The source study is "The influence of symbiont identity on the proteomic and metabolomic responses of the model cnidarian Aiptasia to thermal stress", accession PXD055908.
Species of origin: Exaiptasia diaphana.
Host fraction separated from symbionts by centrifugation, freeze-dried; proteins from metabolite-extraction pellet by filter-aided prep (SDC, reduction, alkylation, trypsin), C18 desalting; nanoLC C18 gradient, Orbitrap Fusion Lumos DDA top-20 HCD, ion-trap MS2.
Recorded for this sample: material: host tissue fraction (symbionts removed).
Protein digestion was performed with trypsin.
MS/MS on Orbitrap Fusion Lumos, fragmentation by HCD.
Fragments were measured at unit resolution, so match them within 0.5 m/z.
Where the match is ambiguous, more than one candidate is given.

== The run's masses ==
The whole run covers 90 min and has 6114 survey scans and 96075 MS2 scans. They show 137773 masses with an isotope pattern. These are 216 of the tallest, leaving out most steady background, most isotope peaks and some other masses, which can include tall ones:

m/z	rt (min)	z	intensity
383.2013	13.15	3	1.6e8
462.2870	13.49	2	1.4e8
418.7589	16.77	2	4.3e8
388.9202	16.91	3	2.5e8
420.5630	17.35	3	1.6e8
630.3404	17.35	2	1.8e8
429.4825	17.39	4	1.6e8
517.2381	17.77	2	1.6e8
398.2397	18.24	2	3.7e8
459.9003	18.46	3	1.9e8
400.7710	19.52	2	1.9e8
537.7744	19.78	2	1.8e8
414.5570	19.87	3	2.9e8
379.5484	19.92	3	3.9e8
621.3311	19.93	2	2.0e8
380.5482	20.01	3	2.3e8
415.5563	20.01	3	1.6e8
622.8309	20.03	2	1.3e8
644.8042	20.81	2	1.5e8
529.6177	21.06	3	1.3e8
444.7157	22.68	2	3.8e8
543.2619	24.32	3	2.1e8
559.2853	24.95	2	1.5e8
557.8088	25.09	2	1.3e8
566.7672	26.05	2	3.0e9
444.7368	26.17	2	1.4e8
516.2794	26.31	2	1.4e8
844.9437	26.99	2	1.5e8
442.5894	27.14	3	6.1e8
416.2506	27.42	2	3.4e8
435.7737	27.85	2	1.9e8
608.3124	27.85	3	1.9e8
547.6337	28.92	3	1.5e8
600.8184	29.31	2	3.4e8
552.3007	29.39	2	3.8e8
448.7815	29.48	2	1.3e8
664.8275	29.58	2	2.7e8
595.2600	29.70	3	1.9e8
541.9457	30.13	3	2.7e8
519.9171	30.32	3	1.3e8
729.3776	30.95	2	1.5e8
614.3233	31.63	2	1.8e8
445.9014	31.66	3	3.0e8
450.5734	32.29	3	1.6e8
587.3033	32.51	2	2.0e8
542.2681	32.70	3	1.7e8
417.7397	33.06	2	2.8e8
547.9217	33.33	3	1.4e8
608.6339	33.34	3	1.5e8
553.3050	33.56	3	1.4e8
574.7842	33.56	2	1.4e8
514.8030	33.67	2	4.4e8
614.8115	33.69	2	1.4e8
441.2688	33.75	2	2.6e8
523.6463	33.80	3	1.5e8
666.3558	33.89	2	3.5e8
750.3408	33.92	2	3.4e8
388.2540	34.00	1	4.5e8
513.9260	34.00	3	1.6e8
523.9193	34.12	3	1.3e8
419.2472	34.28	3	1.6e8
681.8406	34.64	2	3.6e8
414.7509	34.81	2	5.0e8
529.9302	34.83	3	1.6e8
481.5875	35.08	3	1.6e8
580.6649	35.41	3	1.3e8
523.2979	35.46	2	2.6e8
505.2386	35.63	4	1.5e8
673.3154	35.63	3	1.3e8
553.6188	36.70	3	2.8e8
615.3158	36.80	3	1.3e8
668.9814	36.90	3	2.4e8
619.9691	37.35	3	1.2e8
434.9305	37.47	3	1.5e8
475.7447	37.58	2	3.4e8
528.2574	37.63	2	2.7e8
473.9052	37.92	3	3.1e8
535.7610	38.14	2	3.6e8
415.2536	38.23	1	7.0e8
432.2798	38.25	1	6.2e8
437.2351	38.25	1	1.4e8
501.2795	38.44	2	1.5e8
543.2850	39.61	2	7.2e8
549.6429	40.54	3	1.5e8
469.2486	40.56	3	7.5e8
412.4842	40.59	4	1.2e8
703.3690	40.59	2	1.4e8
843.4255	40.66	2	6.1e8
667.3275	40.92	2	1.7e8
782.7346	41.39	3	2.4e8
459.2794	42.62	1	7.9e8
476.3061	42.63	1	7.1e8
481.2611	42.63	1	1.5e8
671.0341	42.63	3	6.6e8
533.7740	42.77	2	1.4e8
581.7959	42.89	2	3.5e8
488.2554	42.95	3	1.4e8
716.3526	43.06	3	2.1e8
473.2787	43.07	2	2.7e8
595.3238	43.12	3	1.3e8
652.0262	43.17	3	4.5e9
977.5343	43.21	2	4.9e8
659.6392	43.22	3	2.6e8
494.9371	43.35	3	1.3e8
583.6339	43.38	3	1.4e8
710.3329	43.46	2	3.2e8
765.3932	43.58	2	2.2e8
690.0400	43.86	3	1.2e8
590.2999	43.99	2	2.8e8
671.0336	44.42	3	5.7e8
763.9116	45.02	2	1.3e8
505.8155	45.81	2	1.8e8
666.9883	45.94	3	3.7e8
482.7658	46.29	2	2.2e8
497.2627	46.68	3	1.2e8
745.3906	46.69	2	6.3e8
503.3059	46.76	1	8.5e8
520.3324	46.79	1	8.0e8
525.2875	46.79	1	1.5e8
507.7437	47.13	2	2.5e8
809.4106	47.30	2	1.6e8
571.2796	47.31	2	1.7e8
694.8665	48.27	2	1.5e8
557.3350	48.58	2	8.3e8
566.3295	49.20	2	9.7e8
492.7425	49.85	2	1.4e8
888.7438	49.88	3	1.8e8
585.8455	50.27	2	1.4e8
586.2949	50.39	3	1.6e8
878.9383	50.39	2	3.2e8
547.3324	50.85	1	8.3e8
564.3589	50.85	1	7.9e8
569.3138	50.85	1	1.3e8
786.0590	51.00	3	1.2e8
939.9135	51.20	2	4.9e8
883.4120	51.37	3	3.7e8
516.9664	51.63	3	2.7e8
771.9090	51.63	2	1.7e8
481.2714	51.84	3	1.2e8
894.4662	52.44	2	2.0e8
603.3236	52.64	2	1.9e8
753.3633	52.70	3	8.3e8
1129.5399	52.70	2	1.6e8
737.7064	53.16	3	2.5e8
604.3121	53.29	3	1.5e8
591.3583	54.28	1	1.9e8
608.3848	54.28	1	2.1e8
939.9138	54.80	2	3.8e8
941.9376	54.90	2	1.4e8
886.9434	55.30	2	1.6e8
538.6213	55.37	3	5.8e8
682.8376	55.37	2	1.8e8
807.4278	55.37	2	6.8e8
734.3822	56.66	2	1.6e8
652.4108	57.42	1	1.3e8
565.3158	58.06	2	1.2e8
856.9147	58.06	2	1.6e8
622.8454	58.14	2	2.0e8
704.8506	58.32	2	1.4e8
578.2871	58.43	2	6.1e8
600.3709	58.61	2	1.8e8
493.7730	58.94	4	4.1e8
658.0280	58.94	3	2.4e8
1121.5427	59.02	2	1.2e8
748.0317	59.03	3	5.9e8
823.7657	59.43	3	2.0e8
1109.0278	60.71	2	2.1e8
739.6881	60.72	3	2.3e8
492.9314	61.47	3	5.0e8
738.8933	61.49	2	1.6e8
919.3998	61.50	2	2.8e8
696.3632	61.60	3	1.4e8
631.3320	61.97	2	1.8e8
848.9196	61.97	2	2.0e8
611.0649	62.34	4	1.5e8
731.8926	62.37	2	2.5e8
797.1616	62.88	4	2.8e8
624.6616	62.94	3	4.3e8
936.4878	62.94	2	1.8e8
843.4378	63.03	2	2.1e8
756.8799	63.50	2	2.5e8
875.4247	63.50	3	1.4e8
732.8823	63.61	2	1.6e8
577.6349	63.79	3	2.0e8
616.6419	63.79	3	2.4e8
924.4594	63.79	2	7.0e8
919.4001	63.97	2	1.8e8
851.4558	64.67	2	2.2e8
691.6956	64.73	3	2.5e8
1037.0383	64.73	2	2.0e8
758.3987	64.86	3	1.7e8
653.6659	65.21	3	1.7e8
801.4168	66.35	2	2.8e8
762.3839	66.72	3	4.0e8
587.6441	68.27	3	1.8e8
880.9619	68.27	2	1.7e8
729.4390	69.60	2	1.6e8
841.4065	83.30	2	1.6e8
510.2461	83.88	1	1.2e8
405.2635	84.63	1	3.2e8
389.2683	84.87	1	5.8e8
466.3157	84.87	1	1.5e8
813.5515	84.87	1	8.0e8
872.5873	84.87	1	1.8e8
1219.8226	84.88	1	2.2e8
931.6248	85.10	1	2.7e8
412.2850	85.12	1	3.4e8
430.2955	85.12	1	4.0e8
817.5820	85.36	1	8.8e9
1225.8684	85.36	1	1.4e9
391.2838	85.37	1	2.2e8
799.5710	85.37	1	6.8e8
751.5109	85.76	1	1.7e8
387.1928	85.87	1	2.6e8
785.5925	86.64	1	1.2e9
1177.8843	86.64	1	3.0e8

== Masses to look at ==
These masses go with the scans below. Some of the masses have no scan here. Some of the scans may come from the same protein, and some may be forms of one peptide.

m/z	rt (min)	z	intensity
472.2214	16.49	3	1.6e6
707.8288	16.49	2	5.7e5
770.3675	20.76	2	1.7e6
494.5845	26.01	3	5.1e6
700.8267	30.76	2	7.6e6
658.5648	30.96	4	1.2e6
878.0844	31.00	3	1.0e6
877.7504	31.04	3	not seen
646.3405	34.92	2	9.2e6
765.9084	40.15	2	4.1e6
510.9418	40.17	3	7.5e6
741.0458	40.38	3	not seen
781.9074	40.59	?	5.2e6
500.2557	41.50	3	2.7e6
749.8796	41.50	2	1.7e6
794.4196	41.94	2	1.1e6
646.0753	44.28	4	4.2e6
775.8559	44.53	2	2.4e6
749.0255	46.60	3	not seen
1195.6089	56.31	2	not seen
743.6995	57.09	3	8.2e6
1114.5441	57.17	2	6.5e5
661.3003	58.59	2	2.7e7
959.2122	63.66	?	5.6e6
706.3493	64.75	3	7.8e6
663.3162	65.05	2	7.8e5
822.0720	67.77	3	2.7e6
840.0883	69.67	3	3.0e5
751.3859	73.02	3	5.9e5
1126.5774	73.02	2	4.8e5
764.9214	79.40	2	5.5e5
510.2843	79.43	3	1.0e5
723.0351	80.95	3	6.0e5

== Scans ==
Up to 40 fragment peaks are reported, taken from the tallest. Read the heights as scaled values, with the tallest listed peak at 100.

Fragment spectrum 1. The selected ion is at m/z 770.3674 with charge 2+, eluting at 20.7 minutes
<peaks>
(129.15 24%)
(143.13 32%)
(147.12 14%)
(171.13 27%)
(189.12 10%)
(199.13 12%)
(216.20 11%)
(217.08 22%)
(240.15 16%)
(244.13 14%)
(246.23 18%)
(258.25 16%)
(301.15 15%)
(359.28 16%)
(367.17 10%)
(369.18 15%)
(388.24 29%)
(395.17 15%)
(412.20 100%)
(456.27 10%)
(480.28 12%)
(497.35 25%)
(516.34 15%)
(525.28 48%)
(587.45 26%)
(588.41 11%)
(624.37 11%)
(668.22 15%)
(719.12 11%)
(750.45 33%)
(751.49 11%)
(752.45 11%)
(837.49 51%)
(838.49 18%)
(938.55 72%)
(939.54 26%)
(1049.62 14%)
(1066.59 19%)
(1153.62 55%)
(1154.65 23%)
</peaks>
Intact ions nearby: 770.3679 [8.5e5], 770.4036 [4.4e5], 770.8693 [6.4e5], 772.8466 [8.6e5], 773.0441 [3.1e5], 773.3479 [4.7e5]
Sequence: GLSESQTSYAQSGPK
Match confidence: confident, 99%
Source protein: Uncharacterized protein (A0A913XXG3)
Marked peaks:
147.12 → y1 +K
244.13 → y2 +P
301.15 → y3 +G
388.24 → y4 +S
516.34 → y5 +Q
587.45 → y6 +A
750.45 → y7 +Y
837.49 → y8 +S
938.55 → y9 +T
1066.59 → y10 +Q
1153.62 → y11 +S
171.13 → b2 +GL
258.25 → b3 +S
129.15 → y1-H2O
1049.62 → y10-NH3
240.15 → b3-H2O
369.18 → b4-H2O
456.27 → b5-H2O
143.13 → a2
359.28 → a4
588.41 → y6 isotope
751.49 → y7 isotope
838.49 → y8 isotope
939.54 → y9 isotope
1154.65 → y11 isotope

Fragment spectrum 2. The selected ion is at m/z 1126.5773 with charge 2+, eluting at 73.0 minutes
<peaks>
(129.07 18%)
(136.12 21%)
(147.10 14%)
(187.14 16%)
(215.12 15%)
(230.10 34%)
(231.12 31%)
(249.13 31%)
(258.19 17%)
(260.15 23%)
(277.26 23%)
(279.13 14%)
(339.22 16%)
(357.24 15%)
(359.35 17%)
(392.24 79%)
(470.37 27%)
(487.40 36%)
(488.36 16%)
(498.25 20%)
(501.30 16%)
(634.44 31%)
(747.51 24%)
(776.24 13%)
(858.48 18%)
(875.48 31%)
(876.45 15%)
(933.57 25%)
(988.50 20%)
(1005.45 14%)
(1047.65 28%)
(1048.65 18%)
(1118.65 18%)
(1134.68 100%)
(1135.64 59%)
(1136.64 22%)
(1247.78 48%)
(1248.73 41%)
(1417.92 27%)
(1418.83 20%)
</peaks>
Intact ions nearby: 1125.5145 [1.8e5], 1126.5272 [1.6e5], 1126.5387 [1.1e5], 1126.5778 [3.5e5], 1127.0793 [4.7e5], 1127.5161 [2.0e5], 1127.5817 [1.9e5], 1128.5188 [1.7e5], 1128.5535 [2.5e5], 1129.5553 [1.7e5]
Sequence: IYDVDNDGLISNGELFQVLK
Match confidence: confident, 99%
Source protein: EF-hand domain-containing protein (A0A913XNE5)
Marked peaks:
147.10 → y1 +K
359.35 → y3 +VL
487.40 → y4 +Q
634.44 → y5 +F
747.51 → y6 +L
933.57 → y8 +GE
1047.65 → y9 +N
1134.68 → y10 +S
1247.78 → y11 +I
1417.92 → y13 +GL
277.26 → b2 +IY
392.24 → b3 +D
1005.45 → b9
1118.65 → b10 +I
129.07 → y1-H2O
470.37 → y4-NH3
858.48 → y7-H2O
875.48 → b8-NH3
988.50 → b9-NH3
249.13 → a2
260.15 → y2 or b2-NH3
136.12 → imm. Y
488.36 → y4 isotope
1048.65 → y9 isotope
1135.64 → y10 isotope
1248.73 → y11 isotope
1418.83 → y13 isotope

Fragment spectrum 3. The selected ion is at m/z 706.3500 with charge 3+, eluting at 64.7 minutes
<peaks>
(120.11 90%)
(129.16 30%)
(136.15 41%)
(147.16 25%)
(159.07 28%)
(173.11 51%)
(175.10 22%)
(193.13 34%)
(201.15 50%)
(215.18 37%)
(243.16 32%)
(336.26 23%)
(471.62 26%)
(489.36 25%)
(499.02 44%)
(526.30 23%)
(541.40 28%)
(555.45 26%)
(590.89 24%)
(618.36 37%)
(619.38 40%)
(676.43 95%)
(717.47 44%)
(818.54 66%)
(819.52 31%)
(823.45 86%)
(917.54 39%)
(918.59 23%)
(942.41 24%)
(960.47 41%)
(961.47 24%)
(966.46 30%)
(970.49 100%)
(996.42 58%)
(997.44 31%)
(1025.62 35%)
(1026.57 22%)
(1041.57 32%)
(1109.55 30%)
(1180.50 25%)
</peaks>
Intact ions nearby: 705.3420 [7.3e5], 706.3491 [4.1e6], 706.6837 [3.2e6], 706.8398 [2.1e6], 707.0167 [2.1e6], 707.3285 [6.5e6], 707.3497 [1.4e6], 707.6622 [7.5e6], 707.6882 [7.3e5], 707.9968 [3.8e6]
Sequence: unidentified

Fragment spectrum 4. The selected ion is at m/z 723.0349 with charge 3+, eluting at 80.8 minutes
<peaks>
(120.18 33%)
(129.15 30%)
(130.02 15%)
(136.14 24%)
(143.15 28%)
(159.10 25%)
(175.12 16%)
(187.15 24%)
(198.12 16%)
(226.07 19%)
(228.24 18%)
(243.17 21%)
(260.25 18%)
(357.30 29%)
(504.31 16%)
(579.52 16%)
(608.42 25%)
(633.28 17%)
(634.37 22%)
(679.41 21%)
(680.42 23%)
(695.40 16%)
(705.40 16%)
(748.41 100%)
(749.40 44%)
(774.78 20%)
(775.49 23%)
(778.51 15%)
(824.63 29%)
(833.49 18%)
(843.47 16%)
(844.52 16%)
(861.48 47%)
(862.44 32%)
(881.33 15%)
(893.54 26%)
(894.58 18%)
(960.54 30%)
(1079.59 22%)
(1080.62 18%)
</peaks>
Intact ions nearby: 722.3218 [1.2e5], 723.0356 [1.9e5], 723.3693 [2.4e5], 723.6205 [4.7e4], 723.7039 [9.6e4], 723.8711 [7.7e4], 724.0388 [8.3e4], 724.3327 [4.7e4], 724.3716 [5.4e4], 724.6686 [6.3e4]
Sequence: unidentified

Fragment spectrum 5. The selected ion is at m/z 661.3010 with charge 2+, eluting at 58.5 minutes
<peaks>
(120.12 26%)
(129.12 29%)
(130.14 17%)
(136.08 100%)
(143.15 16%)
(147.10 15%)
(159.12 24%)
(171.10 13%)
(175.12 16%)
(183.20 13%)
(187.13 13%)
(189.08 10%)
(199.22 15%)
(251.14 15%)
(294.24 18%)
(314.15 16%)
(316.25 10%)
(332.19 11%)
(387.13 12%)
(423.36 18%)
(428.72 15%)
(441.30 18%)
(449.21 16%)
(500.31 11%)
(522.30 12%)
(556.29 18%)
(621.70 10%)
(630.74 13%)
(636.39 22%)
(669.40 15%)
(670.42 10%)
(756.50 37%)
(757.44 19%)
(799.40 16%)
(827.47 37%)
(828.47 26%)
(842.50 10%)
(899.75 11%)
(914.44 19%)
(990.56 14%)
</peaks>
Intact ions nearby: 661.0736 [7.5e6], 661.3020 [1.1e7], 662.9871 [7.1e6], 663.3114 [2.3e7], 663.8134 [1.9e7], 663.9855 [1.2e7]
Sequence: ESDYASIDFFK
Match confidence: confident, 99%
Source protein: Uncharacterized protein (A0A913XXG3)
Marked peaks:
147.10 → y1 +K
294.24 → y2 +F
441.30 → y3 +F
556.29 → y4 +D
669.40 → y5 +I
756.50 → y6 +S
827.47 → y7 +A
990.56 → y8 +Y
332.19 → b3 +ESD
129.12 → y1-H2O
423.36 → y3-H2O
314.15 → b3-H2O
189.08 → a2
120.12 → imm. F
136.08 → imm. Y
757.44 → y6 isotope

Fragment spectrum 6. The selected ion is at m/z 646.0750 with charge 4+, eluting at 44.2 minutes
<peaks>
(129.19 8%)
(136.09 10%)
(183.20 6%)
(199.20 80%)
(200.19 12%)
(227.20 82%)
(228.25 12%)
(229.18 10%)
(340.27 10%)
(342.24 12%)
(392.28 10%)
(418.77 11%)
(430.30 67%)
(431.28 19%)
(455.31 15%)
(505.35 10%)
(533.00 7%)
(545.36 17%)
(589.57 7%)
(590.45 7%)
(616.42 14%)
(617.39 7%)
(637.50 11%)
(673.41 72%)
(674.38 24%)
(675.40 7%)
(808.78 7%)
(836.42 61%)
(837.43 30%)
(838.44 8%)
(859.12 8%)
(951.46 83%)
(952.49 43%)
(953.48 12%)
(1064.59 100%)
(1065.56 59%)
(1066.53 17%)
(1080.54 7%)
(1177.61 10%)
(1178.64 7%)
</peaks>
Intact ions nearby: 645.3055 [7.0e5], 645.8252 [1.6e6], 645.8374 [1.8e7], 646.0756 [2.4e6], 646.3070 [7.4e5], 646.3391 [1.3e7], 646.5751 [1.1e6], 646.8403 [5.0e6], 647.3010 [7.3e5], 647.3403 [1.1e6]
Sequence: unidentified

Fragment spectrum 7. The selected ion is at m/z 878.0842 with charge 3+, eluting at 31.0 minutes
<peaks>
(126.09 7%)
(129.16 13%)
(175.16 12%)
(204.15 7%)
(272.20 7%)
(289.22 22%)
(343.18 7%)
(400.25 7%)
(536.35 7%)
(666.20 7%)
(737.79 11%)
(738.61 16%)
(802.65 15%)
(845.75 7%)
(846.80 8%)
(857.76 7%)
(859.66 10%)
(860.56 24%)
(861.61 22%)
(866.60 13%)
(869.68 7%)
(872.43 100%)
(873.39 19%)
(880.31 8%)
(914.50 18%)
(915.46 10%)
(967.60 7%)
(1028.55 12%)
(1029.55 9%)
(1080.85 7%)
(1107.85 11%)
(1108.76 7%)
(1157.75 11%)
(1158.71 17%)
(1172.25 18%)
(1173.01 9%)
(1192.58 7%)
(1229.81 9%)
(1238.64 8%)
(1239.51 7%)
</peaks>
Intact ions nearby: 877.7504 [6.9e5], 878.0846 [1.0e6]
Sequence: RGEENISLEEGSPYRPVNGEENR at M+1
Match confidence: fairly confident, 85%
Source protein: a variant or close relative of Uncharacterized protein (A0A913XXG3)
Marked peaks:
175.16 → y1 +R
289.22 → y2 +N
914.50 → y8
666.20 → y11++ +PYR
737.79 → y13++ +GS
802.65 → y14++ +E
1080.85 → y19++
343.18 → b3 +RGE
1028.55 → b9
859.66 → b15++
1107.85 → b20++
1172.25 → b21++ +E
272.20 → y2-NH3
400.25 → y3-H2O
129.16 → a1
915.46 → y8 isotope
1029.55 → b9 isotope

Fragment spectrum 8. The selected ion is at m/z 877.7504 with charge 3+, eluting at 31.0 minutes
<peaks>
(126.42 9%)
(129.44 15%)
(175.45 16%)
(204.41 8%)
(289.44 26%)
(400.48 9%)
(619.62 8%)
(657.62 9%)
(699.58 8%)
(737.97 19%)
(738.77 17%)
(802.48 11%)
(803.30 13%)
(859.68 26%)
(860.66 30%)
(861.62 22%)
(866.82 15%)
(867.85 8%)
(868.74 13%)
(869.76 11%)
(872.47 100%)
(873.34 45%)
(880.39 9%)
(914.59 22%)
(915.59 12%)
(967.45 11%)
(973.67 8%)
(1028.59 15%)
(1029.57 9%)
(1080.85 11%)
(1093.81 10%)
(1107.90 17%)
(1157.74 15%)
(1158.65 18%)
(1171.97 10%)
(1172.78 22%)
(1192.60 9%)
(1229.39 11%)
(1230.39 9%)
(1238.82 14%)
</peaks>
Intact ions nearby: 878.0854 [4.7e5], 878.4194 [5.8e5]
Sequence: RGEENISLEEGSPYRPVNGEENR
Match confidence: fairly confident, 90%
Source protein: a variant or close relative of Uncharacterized protein (A0A913XXG3)
Marked peaks:
175.45 → y1 +R
289.44 → y2 +N
914.59 → y8
737.97 → y13++
802.48 → y14++ +E
967.45 → y17++ +SLE
1080.85 → y19++ +NI
699.58 → b6
1028.59 → b9 +SLE
1157.74 → b10 +E
859.68 → b15++
1107.90 → b20++
1229.39 → b22++ or y22-H2O++
915.59 → y8 isotope
1029.57 → b9 isotope

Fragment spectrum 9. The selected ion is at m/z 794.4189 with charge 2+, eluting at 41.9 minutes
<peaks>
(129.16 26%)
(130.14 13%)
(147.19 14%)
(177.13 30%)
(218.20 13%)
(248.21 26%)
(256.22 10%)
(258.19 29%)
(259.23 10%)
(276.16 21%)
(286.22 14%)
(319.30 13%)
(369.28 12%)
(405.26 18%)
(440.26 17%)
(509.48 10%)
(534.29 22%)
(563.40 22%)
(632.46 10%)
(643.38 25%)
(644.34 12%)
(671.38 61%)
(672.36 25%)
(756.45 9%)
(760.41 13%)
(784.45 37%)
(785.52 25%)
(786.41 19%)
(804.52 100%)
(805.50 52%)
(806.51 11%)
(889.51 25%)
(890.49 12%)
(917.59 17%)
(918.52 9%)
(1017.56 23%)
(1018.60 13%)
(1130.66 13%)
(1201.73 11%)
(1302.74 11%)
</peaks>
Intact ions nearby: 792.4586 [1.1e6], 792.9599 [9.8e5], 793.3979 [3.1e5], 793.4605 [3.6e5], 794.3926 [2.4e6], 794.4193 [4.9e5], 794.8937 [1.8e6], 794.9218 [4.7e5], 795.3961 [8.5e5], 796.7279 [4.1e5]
Sequence: (cam)-DLTALKEQAEGVTR
Match confidence: doubtful, 35%
Competing matches: D(cam)LTALKEQAEGVTR [doubtful, 25%]
Source protein: Endoplasmic reticulum transmembrane protein (A0A913XFW5), if the peptide is right
Marked peaks (best match):
276.16 → y2 +TR
632.46 → y6
760.41 → y7 +Q
889.51 → y8 +E
1017.56 → y9 +K
509.48 → y9++
1130.66 → y10 +L
1201.73 → y11 +A
1302.74 → y12 +T
286.22 → b2 +(cam)-DL
369.28 → b3-H2O
440.26 → b4-H2O
671.38 → a6
258.19 → a2 or y2-H2O
890.49 → y8 isotope
1018.60 → y9 isotope

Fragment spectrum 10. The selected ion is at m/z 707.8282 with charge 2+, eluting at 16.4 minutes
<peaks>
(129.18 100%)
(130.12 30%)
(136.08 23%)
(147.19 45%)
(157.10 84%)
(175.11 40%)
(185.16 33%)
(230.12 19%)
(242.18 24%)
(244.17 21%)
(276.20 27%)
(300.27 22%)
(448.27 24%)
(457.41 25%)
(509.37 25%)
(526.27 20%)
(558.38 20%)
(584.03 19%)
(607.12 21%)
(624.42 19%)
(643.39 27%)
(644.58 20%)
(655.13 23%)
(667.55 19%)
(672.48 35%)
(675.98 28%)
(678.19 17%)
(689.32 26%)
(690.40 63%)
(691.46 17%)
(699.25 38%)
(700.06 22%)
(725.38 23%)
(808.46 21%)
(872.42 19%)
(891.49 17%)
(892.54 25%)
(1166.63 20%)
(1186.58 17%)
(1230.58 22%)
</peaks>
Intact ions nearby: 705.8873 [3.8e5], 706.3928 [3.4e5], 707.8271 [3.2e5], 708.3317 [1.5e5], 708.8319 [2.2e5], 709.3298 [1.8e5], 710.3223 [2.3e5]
Sequence: ALDNEM(ox)TDSFKK
Match confidence: confident, 99%
Source protein: Uncharacterized protein (A0A913XXG3)
Marked peaks:
147.19 → y1 +K
509.37 → y4 +SFK
624.42 → y5 +D
725.38 → y6 +T
872.42 → y7 +M(ox)
558.38 → y9++ +NE
1230.58 → y10 +D
672.48 → y11++ +L
185.16 → b2 +AL
300.27 → b3 +D
690.40 → b6 +NEM(ox)
129.18 → y1-H2O
526.27 → b5-NH3
157.10 → a2
699.25 → p-H2O++
691.46 → b6 isotope

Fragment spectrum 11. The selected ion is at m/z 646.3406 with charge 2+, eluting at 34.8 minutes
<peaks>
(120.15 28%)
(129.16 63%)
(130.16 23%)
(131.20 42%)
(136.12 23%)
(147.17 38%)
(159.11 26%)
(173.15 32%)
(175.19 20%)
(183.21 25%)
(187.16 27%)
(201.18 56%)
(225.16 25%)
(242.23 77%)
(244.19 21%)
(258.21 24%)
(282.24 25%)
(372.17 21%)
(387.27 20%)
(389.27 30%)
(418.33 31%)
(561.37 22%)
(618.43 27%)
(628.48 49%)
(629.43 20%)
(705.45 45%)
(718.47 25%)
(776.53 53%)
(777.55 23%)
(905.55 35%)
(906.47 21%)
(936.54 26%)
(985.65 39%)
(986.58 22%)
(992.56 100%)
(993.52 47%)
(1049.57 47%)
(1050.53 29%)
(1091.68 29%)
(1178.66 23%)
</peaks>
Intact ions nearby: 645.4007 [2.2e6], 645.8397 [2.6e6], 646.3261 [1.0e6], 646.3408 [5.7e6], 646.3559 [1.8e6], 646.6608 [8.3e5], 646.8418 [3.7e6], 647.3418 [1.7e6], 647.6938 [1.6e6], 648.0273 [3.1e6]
Sequence: LSVSEASAEASIK
Match confidence: confident, 99%
Source protein: Endoplasmic reticulum transmembrane protein (A0A913XFW5)
Marked peaks:
147.17 → y1 +K
418.33 → y4 +ASI
618.43 → y6 +AE
705.45 → y7 +S
776.53 → y8 +A
905.55 → y9 +E
992.56 → y10 +S
1091.68 → y11 +V
1178.66 → y12 +S
201.18 → b2 +LS
387.27 → b4 +VS
129.16 → y1-H2O
242.23 → y2-H2O
183.21 → b2-H2O
282.24 → b3-H2O
173.15 → a2
777.55 → y8 isotope
906.47 → y9 isotope
993.52 → y10 isotope

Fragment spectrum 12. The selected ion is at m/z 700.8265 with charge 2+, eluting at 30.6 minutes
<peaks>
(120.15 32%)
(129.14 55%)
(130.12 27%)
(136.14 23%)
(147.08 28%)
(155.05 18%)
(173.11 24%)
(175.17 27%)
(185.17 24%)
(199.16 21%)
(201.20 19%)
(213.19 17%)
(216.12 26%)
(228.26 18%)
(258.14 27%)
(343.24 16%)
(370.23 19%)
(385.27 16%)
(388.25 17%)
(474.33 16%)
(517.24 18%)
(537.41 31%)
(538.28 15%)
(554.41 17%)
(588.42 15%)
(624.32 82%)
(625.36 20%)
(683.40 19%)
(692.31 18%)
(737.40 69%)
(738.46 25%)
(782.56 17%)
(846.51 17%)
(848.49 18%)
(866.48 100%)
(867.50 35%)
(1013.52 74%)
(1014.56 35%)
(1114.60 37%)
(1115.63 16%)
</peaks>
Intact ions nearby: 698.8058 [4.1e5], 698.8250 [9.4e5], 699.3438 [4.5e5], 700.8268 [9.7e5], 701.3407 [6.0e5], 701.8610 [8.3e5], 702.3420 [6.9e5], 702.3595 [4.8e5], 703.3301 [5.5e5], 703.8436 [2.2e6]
Sequence: ATNTFEISTC(cam)TR
Match confidence: confident, 99%
Source protein: Uncharacterized protein (A0A913XXG3)
Marked peaks:
175.17 → y1 +R
537.41 → y4 +TC(cam)T
624.32 → y5 +S
737.40 → y6 +I
866.48 → y7 +E
1013.52 → y8 +F
1114.60 → y9 +T
173.11 → b2 +AT
388.25 → b4 +NT
258.14 → y2-H2O
848.49 → y7-H2O
155.05 → b2-H2O
370.23 → b4-H2O
517.24 → b5-H2O
846.51 → b8-H2O
120.15 → imm. F
625.36 → y5 isotope
738.46 → y6 isotope
867.50 → y7 isotope
1014.56 → y8 isotope
1115.63 → y9 isotope

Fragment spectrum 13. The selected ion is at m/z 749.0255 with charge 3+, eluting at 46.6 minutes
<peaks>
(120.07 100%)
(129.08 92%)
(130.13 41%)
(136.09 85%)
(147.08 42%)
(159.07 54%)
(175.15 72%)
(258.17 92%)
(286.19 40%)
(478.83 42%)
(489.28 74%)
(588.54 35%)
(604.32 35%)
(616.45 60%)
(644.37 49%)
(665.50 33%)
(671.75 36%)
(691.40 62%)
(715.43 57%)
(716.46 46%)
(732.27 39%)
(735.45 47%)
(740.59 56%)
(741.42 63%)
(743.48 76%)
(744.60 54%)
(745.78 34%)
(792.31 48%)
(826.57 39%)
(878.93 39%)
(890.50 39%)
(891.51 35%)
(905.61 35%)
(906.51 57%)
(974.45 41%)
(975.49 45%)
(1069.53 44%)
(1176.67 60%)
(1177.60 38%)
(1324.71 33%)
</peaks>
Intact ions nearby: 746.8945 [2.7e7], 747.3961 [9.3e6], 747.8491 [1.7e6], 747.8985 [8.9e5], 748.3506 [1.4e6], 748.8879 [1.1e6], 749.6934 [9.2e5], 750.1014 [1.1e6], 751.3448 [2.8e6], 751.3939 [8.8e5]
Sequence: RPYLNVFGNDYNTSDGTGVR
Match confidence: confident, 99%
Source protein: UDP-glucose 4-epimerase (A0A913YL83)
Marked peaks:
175.15 → y1 +R
489.28 → y5
604.32 → y6 +D
691.40 → y7 +S
792.31 → y8 +T
906.51 → y9 +N
1069.53 → y10 +Y
644.37 → b5
743.48 → b6 +V
890.50 → b7 +F
1176.67 → b10 +GND
878.93 → b15++
129.08 → a1
120.07 → imm. F
136.09 → imm. Y
1177.60 → b10 isotope

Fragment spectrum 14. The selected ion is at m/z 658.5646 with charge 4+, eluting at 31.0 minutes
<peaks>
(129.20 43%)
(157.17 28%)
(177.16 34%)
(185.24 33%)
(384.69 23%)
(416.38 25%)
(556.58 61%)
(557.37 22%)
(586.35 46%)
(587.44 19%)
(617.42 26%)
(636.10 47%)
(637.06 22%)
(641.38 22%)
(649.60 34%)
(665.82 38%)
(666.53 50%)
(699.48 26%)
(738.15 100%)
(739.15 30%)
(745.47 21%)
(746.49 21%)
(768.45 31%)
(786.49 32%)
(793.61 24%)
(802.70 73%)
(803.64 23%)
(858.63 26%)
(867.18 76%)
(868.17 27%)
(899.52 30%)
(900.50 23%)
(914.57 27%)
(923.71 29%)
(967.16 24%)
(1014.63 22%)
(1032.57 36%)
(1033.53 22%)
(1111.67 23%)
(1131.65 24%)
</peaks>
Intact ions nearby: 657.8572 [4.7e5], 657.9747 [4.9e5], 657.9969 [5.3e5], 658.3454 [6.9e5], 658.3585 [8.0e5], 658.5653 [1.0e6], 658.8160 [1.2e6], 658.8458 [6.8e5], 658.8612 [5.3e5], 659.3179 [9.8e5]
Same neutral mass as scan 8, in a different charge state and at about the same time. Shared peaks include that scan's b6, y8, y13++, y14++ and y17++.
Sequence: RGEENISLEEGSPYRPVNGEENR
Match confidence: confident, 99%
Source protein: a variant or close relative of Uncharacterized protein (A0A913XXG3)
Marked peaks:
914.57 → y8
617.42 → y10++ +YR
665.82 → y11++ +P
738.15 → y13++ +GS
802.70 → y14++ +E
867.18 → y15++ +E
923.71 → y16++ +L
967.16 → y17++ +S
586.35 → b5
699.48 → b6 +I
786.49 → b7 +S
899.52 → b8 +L
157.17 → y1-H2O
793.61 → y14-H2O++
768.45 → b7-H2O
129.20 → a1
1014.63 → b18++ or y18-H2O++
587.44 → b5 isotope

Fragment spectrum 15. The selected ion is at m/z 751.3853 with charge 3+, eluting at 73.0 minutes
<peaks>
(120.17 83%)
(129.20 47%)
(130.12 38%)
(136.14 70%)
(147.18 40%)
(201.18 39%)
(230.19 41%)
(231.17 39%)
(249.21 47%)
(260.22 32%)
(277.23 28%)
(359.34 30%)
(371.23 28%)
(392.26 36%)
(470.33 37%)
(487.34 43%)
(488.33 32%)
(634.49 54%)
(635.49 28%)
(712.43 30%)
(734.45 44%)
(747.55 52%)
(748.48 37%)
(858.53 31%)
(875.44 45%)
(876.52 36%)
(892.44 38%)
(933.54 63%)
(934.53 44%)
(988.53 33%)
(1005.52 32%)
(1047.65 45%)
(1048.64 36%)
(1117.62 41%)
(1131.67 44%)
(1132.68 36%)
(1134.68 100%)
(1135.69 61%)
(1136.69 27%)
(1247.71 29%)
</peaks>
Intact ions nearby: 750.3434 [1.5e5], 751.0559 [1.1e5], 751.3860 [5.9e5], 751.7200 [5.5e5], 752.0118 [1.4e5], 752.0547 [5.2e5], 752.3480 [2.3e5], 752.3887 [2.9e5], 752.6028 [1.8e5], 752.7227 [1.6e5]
Same neutral mass as scan 2, in a different charge state and at about the same time. The peaks in common include scan 2's y3, y4, y5, y6, y8, y9, y10 and y11.
Sequence: IYDVDNDGLISNGELFQVLK
Match confidence: confident, 99%
Source protein: EF-hand domain-containing protein (A0A913XNE5)
Marked peaks:
147.18 → y1 +K
260.22 → y2 +L
359.34 → y3 +V
487.34 → y4 +Q
634.49 → y5 +F
747.55 → y6 +L
933.54 → y8 +GE
1047.65 → y9 +N
1134.68 → y10 +S
1247.71 → y11 +I
277.23 → b2 +IY
392.26 → b3 +D
892.44 → b8
1005.52 → b9 +L
129.20 → y1-H2O
875.44 → b8-NH3
249.21 → a2
120.17 → imm. F
136.14 → imm. Y
635.49 → y5 isotope
934.53 → y8 isotope
1048.64 → y9 isotope
1135.69 → y10 isotope

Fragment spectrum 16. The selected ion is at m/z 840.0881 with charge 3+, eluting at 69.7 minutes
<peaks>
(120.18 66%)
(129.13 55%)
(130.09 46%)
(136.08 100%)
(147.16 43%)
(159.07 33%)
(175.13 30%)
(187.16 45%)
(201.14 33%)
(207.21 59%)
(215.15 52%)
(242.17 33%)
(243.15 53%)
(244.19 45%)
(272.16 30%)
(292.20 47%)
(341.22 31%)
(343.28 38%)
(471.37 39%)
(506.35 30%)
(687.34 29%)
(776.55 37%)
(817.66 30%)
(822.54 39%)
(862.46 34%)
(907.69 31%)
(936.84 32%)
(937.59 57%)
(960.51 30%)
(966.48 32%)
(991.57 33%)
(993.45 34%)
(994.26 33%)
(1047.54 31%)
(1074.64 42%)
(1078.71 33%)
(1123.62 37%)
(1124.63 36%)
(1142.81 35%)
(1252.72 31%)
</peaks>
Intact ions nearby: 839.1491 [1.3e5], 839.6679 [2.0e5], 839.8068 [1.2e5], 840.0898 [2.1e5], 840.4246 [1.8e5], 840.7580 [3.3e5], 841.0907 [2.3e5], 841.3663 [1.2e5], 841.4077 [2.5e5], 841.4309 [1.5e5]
Sequence: AYGAGLLSSFGELEYC(cam)LTDKPVK
Match confidence: confident, 99%
Source protein: phenylalanine 4-monooxygenase (A0A913X3U7)
Marked peaks:
147.16 → y1 +K
343.28 → y3 +PV
471.37 → y4 +K
687.34 → y6 +TD
960.51 → y8 +C(cam)L
1123.62 → y9 +Y
1252.72 → y10 +E
776.55 → y13++ +GEL
936.84 → y16++ +SSF
993.45 → y17++ +L
1078.71 → y19++ +GL
1142.81 → y21++ +GA
292.20 → b3 +AYG
129.13 → y1-H2O
907.69 → b17-H2O++
207.21 → a2
120.18 → imm. F
136.08 → imm. Y

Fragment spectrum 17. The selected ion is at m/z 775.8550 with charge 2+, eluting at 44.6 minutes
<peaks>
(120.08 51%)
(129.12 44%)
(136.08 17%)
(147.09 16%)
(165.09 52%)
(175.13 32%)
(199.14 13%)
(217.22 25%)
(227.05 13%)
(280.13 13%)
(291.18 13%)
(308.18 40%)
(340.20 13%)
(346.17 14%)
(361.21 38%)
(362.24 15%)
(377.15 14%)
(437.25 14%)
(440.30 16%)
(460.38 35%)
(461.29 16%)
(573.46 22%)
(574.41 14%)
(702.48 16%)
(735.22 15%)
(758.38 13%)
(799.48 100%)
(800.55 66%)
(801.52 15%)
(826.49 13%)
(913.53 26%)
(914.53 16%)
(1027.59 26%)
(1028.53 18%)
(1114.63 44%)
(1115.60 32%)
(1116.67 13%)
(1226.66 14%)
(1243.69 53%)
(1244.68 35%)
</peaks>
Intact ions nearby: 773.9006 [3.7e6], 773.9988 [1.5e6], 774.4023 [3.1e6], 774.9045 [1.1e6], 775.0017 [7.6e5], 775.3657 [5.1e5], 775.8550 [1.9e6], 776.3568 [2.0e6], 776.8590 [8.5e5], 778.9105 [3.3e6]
Sequence: FC(cam)ESNNPEIVWR
Match confidence: confident, 99%
Source protein: Regulator of microtubule dynamics protein 1 (A0A913XD98)
Marked peaks:
175.13 → y1 +R
361.21 → y2 +W
460.38 → y3 +V
573.46 → y4 +I
702.48 → y5 +E
799.48 → y6 +P
913.53 → y7 +N
1027.59 → y8 +N
1114.63 → y9 +S
1243.69 → y10 +E
308.18 → b2 +FC(cam)
437.25 → b3 +E
1226.66 → y10-NH3
291.18 → b2-NH3
735.22 → b6-NH3
280.13 → a2
800.55 → y6 isotope
914.53 → y7 isotope
1028.53 → y8 isotope
1115.60 → y9 isotope
1244.68 → y10 isotope

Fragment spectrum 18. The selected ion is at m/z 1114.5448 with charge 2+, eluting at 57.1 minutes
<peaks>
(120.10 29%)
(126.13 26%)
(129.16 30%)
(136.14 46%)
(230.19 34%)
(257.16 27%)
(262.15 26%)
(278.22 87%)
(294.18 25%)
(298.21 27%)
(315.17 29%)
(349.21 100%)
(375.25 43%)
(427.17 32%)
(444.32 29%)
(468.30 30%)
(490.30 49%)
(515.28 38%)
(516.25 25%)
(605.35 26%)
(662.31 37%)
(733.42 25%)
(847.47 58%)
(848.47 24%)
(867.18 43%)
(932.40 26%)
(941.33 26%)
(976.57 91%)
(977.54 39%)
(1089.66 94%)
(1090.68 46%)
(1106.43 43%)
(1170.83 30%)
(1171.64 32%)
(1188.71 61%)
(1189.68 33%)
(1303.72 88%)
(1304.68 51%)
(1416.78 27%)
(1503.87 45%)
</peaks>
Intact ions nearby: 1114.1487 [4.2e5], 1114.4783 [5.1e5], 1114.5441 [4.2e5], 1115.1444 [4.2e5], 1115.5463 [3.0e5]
Sequence: YNAFTQSIDVIENKDDLSR
Match confidence: confident, 99%
Source protein: phenylalanine 4-monooxygenase (A0A913X3U7)
Marked peaks:
262.15 → y2 +SR
375.25 → y3 +L
490.30 → y4 +D
605.35 → y5 +D
733.42 → y6 +K
847.47 → y7 +N
976.57 → y8 +E
1089.66 → y9 +I
1188.71 → y10 +V
1303.72 → y11 +D
1416.78 → y12 +I
1503.87 → y13 +S
867.18 → y15++ +TQ
278.22 → b2 +YN
349.21 → b3 +A
1171.64 → y10-NH3
468.30 → a4
1106.43 → p-NH3++
120.10 → imm. F
848.47 → y7 isotope
977.54 → y8 isotope
1090.68 → y9 isotope
1189.68 → y10 isotope
1304.68 → y11 isotope

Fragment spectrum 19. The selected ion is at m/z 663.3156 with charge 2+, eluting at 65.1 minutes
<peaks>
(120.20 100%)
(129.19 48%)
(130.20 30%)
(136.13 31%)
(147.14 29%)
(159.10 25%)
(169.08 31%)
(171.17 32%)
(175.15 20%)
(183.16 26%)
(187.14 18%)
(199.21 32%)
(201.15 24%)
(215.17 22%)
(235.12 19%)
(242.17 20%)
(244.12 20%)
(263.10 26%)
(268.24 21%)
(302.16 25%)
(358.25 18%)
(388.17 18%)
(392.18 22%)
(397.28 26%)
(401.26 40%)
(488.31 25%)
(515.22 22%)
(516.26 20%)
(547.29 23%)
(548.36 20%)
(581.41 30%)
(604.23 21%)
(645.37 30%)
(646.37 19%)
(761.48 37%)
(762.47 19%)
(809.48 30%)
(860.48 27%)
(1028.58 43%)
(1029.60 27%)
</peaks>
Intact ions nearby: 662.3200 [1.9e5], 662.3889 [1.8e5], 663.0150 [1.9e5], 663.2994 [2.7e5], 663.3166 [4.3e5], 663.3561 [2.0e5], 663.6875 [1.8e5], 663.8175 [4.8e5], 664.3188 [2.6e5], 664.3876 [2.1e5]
Sequence: (pyro)-QEFEDIALSYK
Match confidence: confident, 99%
Source protein: phenylalanine 4-monooxygenase (A0A913X3U7)
Marked peaks:
147.14 → y1 +K
397.28 → y3 +SY
581.41 → y5 +AL
809.48 → y7 +DI
388.17 → b3 +(pyro)-QEF
129.19 → y1-H2O
604.23 → a5
120.20 → imm. F
136.13 → imm. Y

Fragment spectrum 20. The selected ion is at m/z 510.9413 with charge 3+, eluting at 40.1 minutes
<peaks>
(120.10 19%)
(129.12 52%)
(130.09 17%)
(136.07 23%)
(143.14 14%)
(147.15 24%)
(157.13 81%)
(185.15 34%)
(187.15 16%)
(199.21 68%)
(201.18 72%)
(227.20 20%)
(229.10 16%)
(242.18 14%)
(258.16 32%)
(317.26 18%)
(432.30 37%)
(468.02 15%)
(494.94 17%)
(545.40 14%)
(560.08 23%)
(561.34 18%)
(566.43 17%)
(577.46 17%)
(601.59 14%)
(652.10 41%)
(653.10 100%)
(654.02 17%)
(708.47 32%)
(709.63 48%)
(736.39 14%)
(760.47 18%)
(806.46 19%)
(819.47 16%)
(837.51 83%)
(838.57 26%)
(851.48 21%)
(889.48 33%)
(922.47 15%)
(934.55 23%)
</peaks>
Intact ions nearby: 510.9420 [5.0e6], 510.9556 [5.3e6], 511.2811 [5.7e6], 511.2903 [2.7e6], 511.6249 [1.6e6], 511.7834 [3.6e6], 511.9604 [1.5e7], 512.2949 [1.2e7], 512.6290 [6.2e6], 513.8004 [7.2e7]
Sequence: DLTALKEQAEGVTR
Match confidence: confident, 99%
Source protein: Endoplasmic reticulum transmembrane protein (A0A913XFW5)
Marked peaks:
432.30 → y4
561.34 → y5 +E
760.47 → y7 +QA
889.48 → y8 +E
601.59 → y11++ +ALK
652.10 → y12++ +T
708.47 → y13++ +L
229.10 → b2 +DL
157.13 → y1-H2O
201.18 → a2

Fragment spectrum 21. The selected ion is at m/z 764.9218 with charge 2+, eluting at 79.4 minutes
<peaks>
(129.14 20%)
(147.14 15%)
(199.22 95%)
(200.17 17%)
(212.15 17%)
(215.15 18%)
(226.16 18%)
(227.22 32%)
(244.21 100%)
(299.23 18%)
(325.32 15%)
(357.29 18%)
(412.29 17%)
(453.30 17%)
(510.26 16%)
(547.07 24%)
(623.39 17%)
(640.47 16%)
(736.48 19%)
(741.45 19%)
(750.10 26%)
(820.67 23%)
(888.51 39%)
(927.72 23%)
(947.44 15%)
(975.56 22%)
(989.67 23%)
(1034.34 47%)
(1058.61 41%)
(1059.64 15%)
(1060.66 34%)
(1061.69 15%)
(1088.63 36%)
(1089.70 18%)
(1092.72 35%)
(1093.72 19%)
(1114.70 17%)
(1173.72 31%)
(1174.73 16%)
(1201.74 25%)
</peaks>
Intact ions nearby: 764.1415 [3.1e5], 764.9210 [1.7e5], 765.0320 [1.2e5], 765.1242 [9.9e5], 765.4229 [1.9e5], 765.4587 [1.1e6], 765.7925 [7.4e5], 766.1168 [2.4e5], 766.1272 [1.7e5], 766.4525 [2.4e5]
Sequence: ELDLGIFIQDLPR
Match confidence: fairly confident, 90%
Source protein: MATH domain-containing protein (A0A913WYI4)
Marked peaks:
741.45 → y6
888.51 → y7 +F
1058.61 → y9 +GI
453.30 → b4-H2O
510.26 → b5-H2O
623.39 → b6-H2O
215.15 → a2
1059.64 → y9 isotope

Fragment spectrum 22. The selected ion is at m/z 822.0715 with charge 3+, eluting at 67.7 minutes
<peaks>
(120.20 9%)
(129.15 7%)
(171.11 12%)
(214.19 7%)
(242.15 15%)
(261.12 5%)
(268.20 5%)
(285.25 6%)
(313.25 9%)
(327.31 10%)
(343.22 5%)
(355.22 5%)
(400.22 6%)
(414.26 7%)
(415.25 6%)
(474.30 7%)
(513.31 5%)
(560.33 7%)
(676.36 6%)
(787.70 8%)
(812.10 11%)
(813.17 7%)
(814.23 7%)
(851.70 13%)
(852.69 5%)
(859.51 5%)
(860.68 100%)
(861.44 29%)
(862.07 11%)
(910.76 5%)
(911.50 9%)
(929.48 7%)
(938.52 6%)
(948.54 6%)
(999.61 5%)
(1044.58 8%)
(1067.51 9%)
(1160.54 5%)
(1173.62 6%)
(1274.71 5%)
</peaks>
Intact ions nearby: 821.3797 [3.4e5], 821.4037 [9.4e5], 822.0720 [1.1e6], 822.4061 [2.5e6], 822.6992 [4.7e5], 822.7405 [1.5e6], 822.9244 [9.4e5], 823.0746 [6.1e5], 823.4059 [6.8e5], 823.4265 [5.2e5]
Sequence: VAAALFATPPSSSFEEALDHFEK
Match confidence: fairly confident, 90%
Source protein: Regulator of microtubule dynamics protein 1 (A0A913XD98)
Marked peaks:
560.33 → y4
859.51 → y7 +ALD
676.36 → y11++
812.10 → y14++ +PSS
860.68 → y15++ +P
171.11 → b2 +VA
242.15 → b3 +A
313.25 → b4 +A
129.15 → y1-H2O
851.70 → y15-H2O++
1067.51 → y19-H2O++
214.19 → a3
285.25 → a4
120.20 → imm. F

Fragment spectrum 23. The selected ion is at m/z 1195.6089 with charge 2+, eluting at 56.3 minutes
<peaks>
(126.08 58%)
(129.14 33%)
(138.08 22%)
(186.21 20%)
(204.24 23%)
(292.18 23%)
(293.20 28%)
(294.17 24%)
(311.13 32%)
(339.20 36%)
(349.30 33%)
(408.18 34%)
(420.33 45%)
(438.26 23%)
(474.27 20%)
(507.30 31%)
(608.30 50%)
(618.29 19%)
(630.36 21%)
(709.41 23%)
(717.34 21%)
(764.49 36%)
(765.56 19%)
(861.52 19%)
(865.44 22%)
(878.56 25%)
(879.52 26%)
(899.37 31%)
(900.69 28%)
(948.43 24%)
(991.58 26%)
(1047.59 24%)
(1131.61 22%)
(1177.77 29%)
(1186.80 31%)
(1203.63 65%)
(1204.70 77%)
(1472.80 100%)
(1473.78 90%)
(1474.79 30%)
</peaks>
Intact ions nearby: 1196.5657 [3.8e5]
Sequence: VYQGPTASIPATPDLNGVTVTC(cam)K at M+1
Match confidence: fairly confident, 90%
Source protein: Uncharacterized protein (A0A913XXG3)
Marked peaks:
408.18 → y3 +TC(cam)K
507.30 → y4 +V
608.30 → y5 +T
764.49 → y7 +GV
878.56 → y8 +N
991.58 → y9 +L
1203.63 → y11 +PD
1472.80 → y14 +PAT
717.34 → b7
129.14 → y1-H2O
861.52 → y8-NH3
618.29 → a6
765.56 → y7 isotope
1473.78 → y14 isotope

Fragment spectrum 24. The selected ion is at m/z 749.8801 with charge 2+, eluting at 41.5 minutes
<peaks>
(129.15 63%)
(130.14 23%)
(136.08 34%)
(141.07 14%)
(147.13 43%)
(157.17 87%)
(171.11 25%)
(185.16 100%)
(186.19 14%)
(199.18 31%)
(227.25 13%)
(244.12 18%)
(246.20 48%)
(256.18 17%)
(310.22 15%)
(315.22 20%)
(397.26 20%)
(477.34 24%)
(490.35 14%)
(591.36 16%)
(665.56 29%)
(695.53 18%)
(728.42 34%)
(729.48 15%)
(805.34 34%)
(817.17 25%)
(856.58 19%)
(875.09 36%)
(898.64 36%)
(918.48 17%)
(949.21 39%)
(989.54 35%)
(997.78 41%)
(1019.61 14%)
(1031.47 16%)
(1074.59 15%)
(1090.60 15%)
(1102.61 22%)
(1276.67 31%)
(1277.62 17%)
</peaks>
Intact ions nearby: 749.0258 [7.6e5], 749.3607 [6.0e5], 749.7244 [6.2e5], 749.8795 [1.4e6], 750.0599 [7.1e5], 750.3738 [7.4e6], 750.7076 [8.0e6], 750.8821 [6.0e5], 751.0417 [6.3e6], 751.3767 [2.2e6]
Sequence: RQEFEDIALSYK
Match confidence: confident, 99%
Source protein: phenylalanine 4-monooxygenase (A0A913X3U7)
Marked peaks:
147.13 → y1 +K
310.22 → y2 +Y
805.34 → b6
918.48 → b7 +I
989.54 → b8 +A
1102.61 → b9 +L
1074.59 → a9
129.15 → a1 or y1-H2O
397.26 → y3 or b3-NH3
136.08 → imm. Y

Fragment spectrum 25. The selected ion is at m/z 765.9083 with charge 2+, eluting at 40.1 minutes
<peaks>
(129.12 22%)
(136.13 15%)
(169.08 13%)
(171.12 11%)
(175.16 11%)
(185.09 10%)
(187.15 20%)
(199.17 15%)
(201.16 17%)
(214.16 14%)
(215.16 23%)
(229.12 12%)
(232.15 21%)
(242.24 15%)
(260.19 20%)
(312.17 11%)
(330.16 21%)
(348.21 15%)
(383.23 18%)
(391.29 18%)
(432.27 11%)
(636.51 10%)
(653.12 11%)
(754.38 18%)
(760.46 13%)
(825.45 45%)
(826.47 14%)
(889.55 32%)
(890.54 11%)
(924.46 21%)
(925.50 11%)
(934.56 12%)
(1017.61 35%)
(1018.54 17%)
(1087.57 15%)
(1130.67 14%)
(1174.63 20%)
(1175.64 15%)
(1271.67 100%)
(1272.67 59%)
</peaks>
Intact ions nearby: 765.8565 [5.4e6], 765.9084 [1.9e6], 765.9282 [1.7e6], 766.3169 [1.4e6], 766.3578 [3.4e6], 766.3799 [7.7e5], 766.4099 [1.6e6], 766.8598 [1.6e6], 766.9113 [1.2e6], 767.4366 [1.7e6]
Same neutral mass as scan 20, in a different charge state and at about the same time. Shared peaks include scan 20's b2, y4, y7 and y8.
Sequence: DLTALKEQAEGVTR
Match confidence: confident, 99%
Source protein: Endoplasmic reticulum transmembrane protein (A0A913XFW5)
Marked peaks:
175.16 → y1 +R
432.27 → y4 +GVT
760.46 → y7 +QAE
889.55 → y8 +E
1017.61 → y9 +K
1130.67 → y10 +L
229.12 → b2 +DL
330.16 → b3 +T
312.17 → b3-H2O
383.23 → b4-H2O
754.38 → b7-NH3
201.16 → a2
890.54 → y8 isotope
1018.54 → y9 isotope

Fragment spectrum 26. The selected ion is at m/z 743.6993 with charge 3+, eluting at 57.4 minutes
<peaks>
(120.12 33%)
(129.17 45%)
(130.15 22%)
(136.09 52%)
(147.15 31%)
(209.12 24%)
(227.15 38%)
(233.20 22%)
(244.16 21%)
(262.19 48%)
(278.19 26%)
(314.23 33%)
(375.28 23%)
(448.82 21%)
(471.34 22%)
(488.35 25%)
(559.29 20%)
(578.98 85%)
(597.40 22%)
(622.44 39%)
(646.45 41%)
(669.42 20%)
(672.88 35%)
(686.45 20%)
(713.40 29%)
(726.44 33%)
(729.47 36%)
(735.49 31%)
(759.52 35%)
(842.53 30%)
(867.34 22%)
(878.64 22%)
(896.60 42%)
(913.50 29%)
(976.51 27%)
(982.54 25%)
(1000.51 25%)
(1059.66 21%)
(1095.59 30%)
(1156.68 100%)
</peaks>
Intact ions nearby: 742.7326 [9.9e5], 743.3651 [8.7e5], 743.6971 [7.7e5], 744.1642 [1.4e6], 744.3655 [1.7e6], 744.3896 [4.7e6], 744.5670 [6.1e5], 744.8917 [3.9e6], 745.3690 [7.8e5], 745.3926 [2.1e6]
Sequence: YNAFTQSIDVIENKDDLSR at M+1
Match confidence: tentative, 45%
Source protein: phenylalanine 4-monooxygenase (A0A913X3U7), if the peptide is right
Marked peaks:
262.19 → y2 +SR
375.28 → y3 +L
976.51 → y8
867.34 → y15++
278.19 → b2 +YN
597.40 → b5 +AFT
244.16 → y2-H2O
120.12 → imm. F
136.09 → imm. Y

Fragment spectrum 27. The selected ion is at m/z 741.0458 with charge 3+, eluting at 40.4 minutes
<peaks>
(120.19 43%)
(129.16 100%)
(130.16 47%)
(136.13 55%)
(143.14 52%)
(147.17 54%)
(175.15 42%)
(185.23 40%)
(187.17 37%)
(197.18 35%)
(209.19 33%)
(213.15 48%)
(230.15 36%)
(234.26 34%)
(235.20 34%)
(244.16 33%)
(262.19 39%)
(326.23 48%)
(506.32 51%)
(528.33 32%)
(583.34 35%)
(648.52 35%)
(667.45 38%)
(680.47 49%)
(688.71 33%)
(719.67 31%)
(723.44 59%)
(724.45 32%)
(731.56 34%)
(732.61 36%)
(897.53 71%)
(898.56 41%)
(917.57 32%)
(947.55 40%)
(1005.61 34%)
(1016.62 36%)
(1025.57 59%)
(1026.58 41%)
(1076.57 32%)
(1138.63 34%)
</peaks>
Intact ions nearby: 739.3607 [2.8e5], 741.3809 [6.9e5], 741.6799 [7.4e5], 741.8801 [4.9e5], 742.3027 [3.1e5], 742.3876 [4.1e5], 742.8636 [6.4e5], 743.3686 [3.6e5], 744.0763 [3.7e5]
Sequence: AHFNLPSVEAEETEGRPPIK
Match confidence: fairly confident, 90%
Source protein: MHD domain-containing protein (A0A913X1M9)
Marked peaks:
147.17 → y1 +K
667.45 → y6
897.53 → y8 +TE
1026.58 → y9 +E
209.19 → b2 +AH
583.34 → b5 +FNL
680.47 → b6 +P
129.16 → y1-H2O
120.19 → imm. F
898.56 → y8 isotope

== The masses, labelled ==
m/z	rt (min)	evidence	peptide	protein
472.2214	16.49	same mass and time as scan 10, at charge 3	ALDNEM(ox)TDSFKK	Uncharacterized protein (A0A913XXG3)
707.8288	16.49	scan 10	ALDNEM(ox)TDSFKK	Uncharacterized protein (A0A913XXG3)
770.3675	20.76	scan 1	GLSESQTSYAQSGPK	Uncharacterized protein (A0A913XXG3)
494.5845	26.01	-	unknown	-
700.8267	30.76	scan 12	ATNTFEISTC(cam)TR	Uncharacterized protein (A0A913XXG3)
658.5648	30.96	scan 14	RGEENISLEEGSPYRPVNGEENR	a variant or close relative of Uncharacterized protein (A0A913XXG3)
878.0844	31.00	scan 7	RGEENISLEEGSPYRPVNGEENR at M+1	a variant or close relative of Uncharacterized protein (A0A913XXG3)
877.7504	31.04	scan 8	RGEENISLEEGSPYRPVNGEENR	a variant or close relative of Uncharacterized protein (A0A913XXG3)
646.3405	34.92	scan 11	LSVSEASAEASIK	Endoplasmic reticulum transmembrane protein (A0A913XFW5)
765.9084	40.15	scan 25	DLTALKEQAEGVTR	Endoplasmic reticulum transmembrane protein (A0A913XFW5)
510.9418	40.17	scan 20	DLTALKEQAEGVTR	Endoplasmic reticulum transmembrane protein (A0A913XFW5)
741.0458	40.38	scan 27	AHFNLPSVEAEETEGRPPIK	MHD domain-containing protein (A0A913X1M9)
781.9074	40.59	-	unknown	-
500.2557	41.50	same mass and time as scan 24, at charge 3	RQEFEDIALSYK	phenylalanine 4-monooxygenase (A0A913X3U7)
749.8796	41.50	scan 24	RQEFEDIALSYK	phenylalanine 4-monooxygenase (A0A913X3U7)
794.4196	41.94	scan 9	(cam)-DLTALKEQAEGVTR (only a guess)	Endoplasmic reticulum transmembrane protein (A0A913XFW5), if the peptide is right
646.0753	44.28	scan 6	unknown	-
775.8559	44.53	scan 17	FC(cam)ESNNPEIVWR	Regulator of microtubule dynamics protein 1 (A0A913XD98)
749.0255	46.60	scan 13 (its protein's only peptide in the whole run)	RPYLNVFGNDYNTSDGTGVR	UDP-glucose 4-epimerase (A0A913YL83) (rests on one peptide)
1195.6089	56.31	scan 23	VYQGPTASIPATPDLNGVTVTC(cam)K at M+1	Uncharacterized protein (A0A913XXG3)
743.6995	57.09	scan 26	YNAFTQSIDVIENKDDLSR at M+1 (only a guess)	phenylalanine 4-monooxygenase (A0A913X3U7), if the peptide is right
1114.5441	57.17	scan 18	YNAFTQSIDVIENKDDLSR	phenylalanine 4-monooxygenase (A0A913X3U7)
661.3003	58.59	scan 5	ESDYASIDFFK	Uncharacterized protein (A0A913XXG3)
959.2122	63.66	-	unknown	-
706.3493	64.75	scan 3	unknown	-
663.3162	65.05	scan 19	(pyro)-QEFEDIALSYK	phenylalanine 4-monooxygenase (A0A913X3U7)
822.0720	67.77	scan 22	VAAALFATPPSSSFEEALDHFEK	Regulator of microtubule dynamics protein 1 (A0A913XD98)
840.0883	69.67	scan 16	AYGAGLLSSFGELEYC(cam)LTDKPVK	phenylalanine 4-monooxygenase (A0A913X3U7)
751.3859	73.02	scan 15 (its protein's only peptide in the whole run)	IYDVDNDGLISNGELFQVLK	EF-hand domain-containing protein (A0A913XNE5) (rests on one peptide)
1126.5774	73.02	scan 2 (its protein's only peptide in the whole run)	IYDVDNDGLISNGELFQVLK	EF-hand domain-containing protein (A0A913XNE5) (rests on one peptide)
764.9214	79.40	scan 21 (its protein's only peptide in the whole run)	ELDLGIFIQDLPR	MATH domain-containing protein (A0A913WYI4) (rests on one peptide)
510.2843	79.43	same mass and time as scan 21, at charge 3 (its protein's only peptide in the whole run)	ELDLGIFIQDLPR	MATH domain-containing protein (A0A913WYI4) (rests on one peptide)
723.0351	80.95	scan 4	unknown	-

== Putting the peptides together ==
- Scans 1, 5, 7, 8, 10, 12, 14 and 23: 6 peptides of Uncharacterized protein (A0A913XXG3) or of its close relatives.
- Scans 11, 20 and 25: 2 peptides of Endoplasmic reticulum transmembrane protein (A0A913XFW5). These scans cover residues 128-140 and 206-219 of its 245 residues. Scan 9 may belong here too.
- Scans 16, 18, 19 and 24: 4 peptides of phenylalanine 4-monooxygenase (A0A913X3U7). These scans cover residues 142-153, 326-348 and 398-416 of its 436 residues. Scan 26 may belong here too.
- Scans 17 and 22: 2 peptides of Regulator of microtubule dynamics protein 1 (A0A913XD98). These scans cover residues 30-41 and 148-170 of its 230 residues.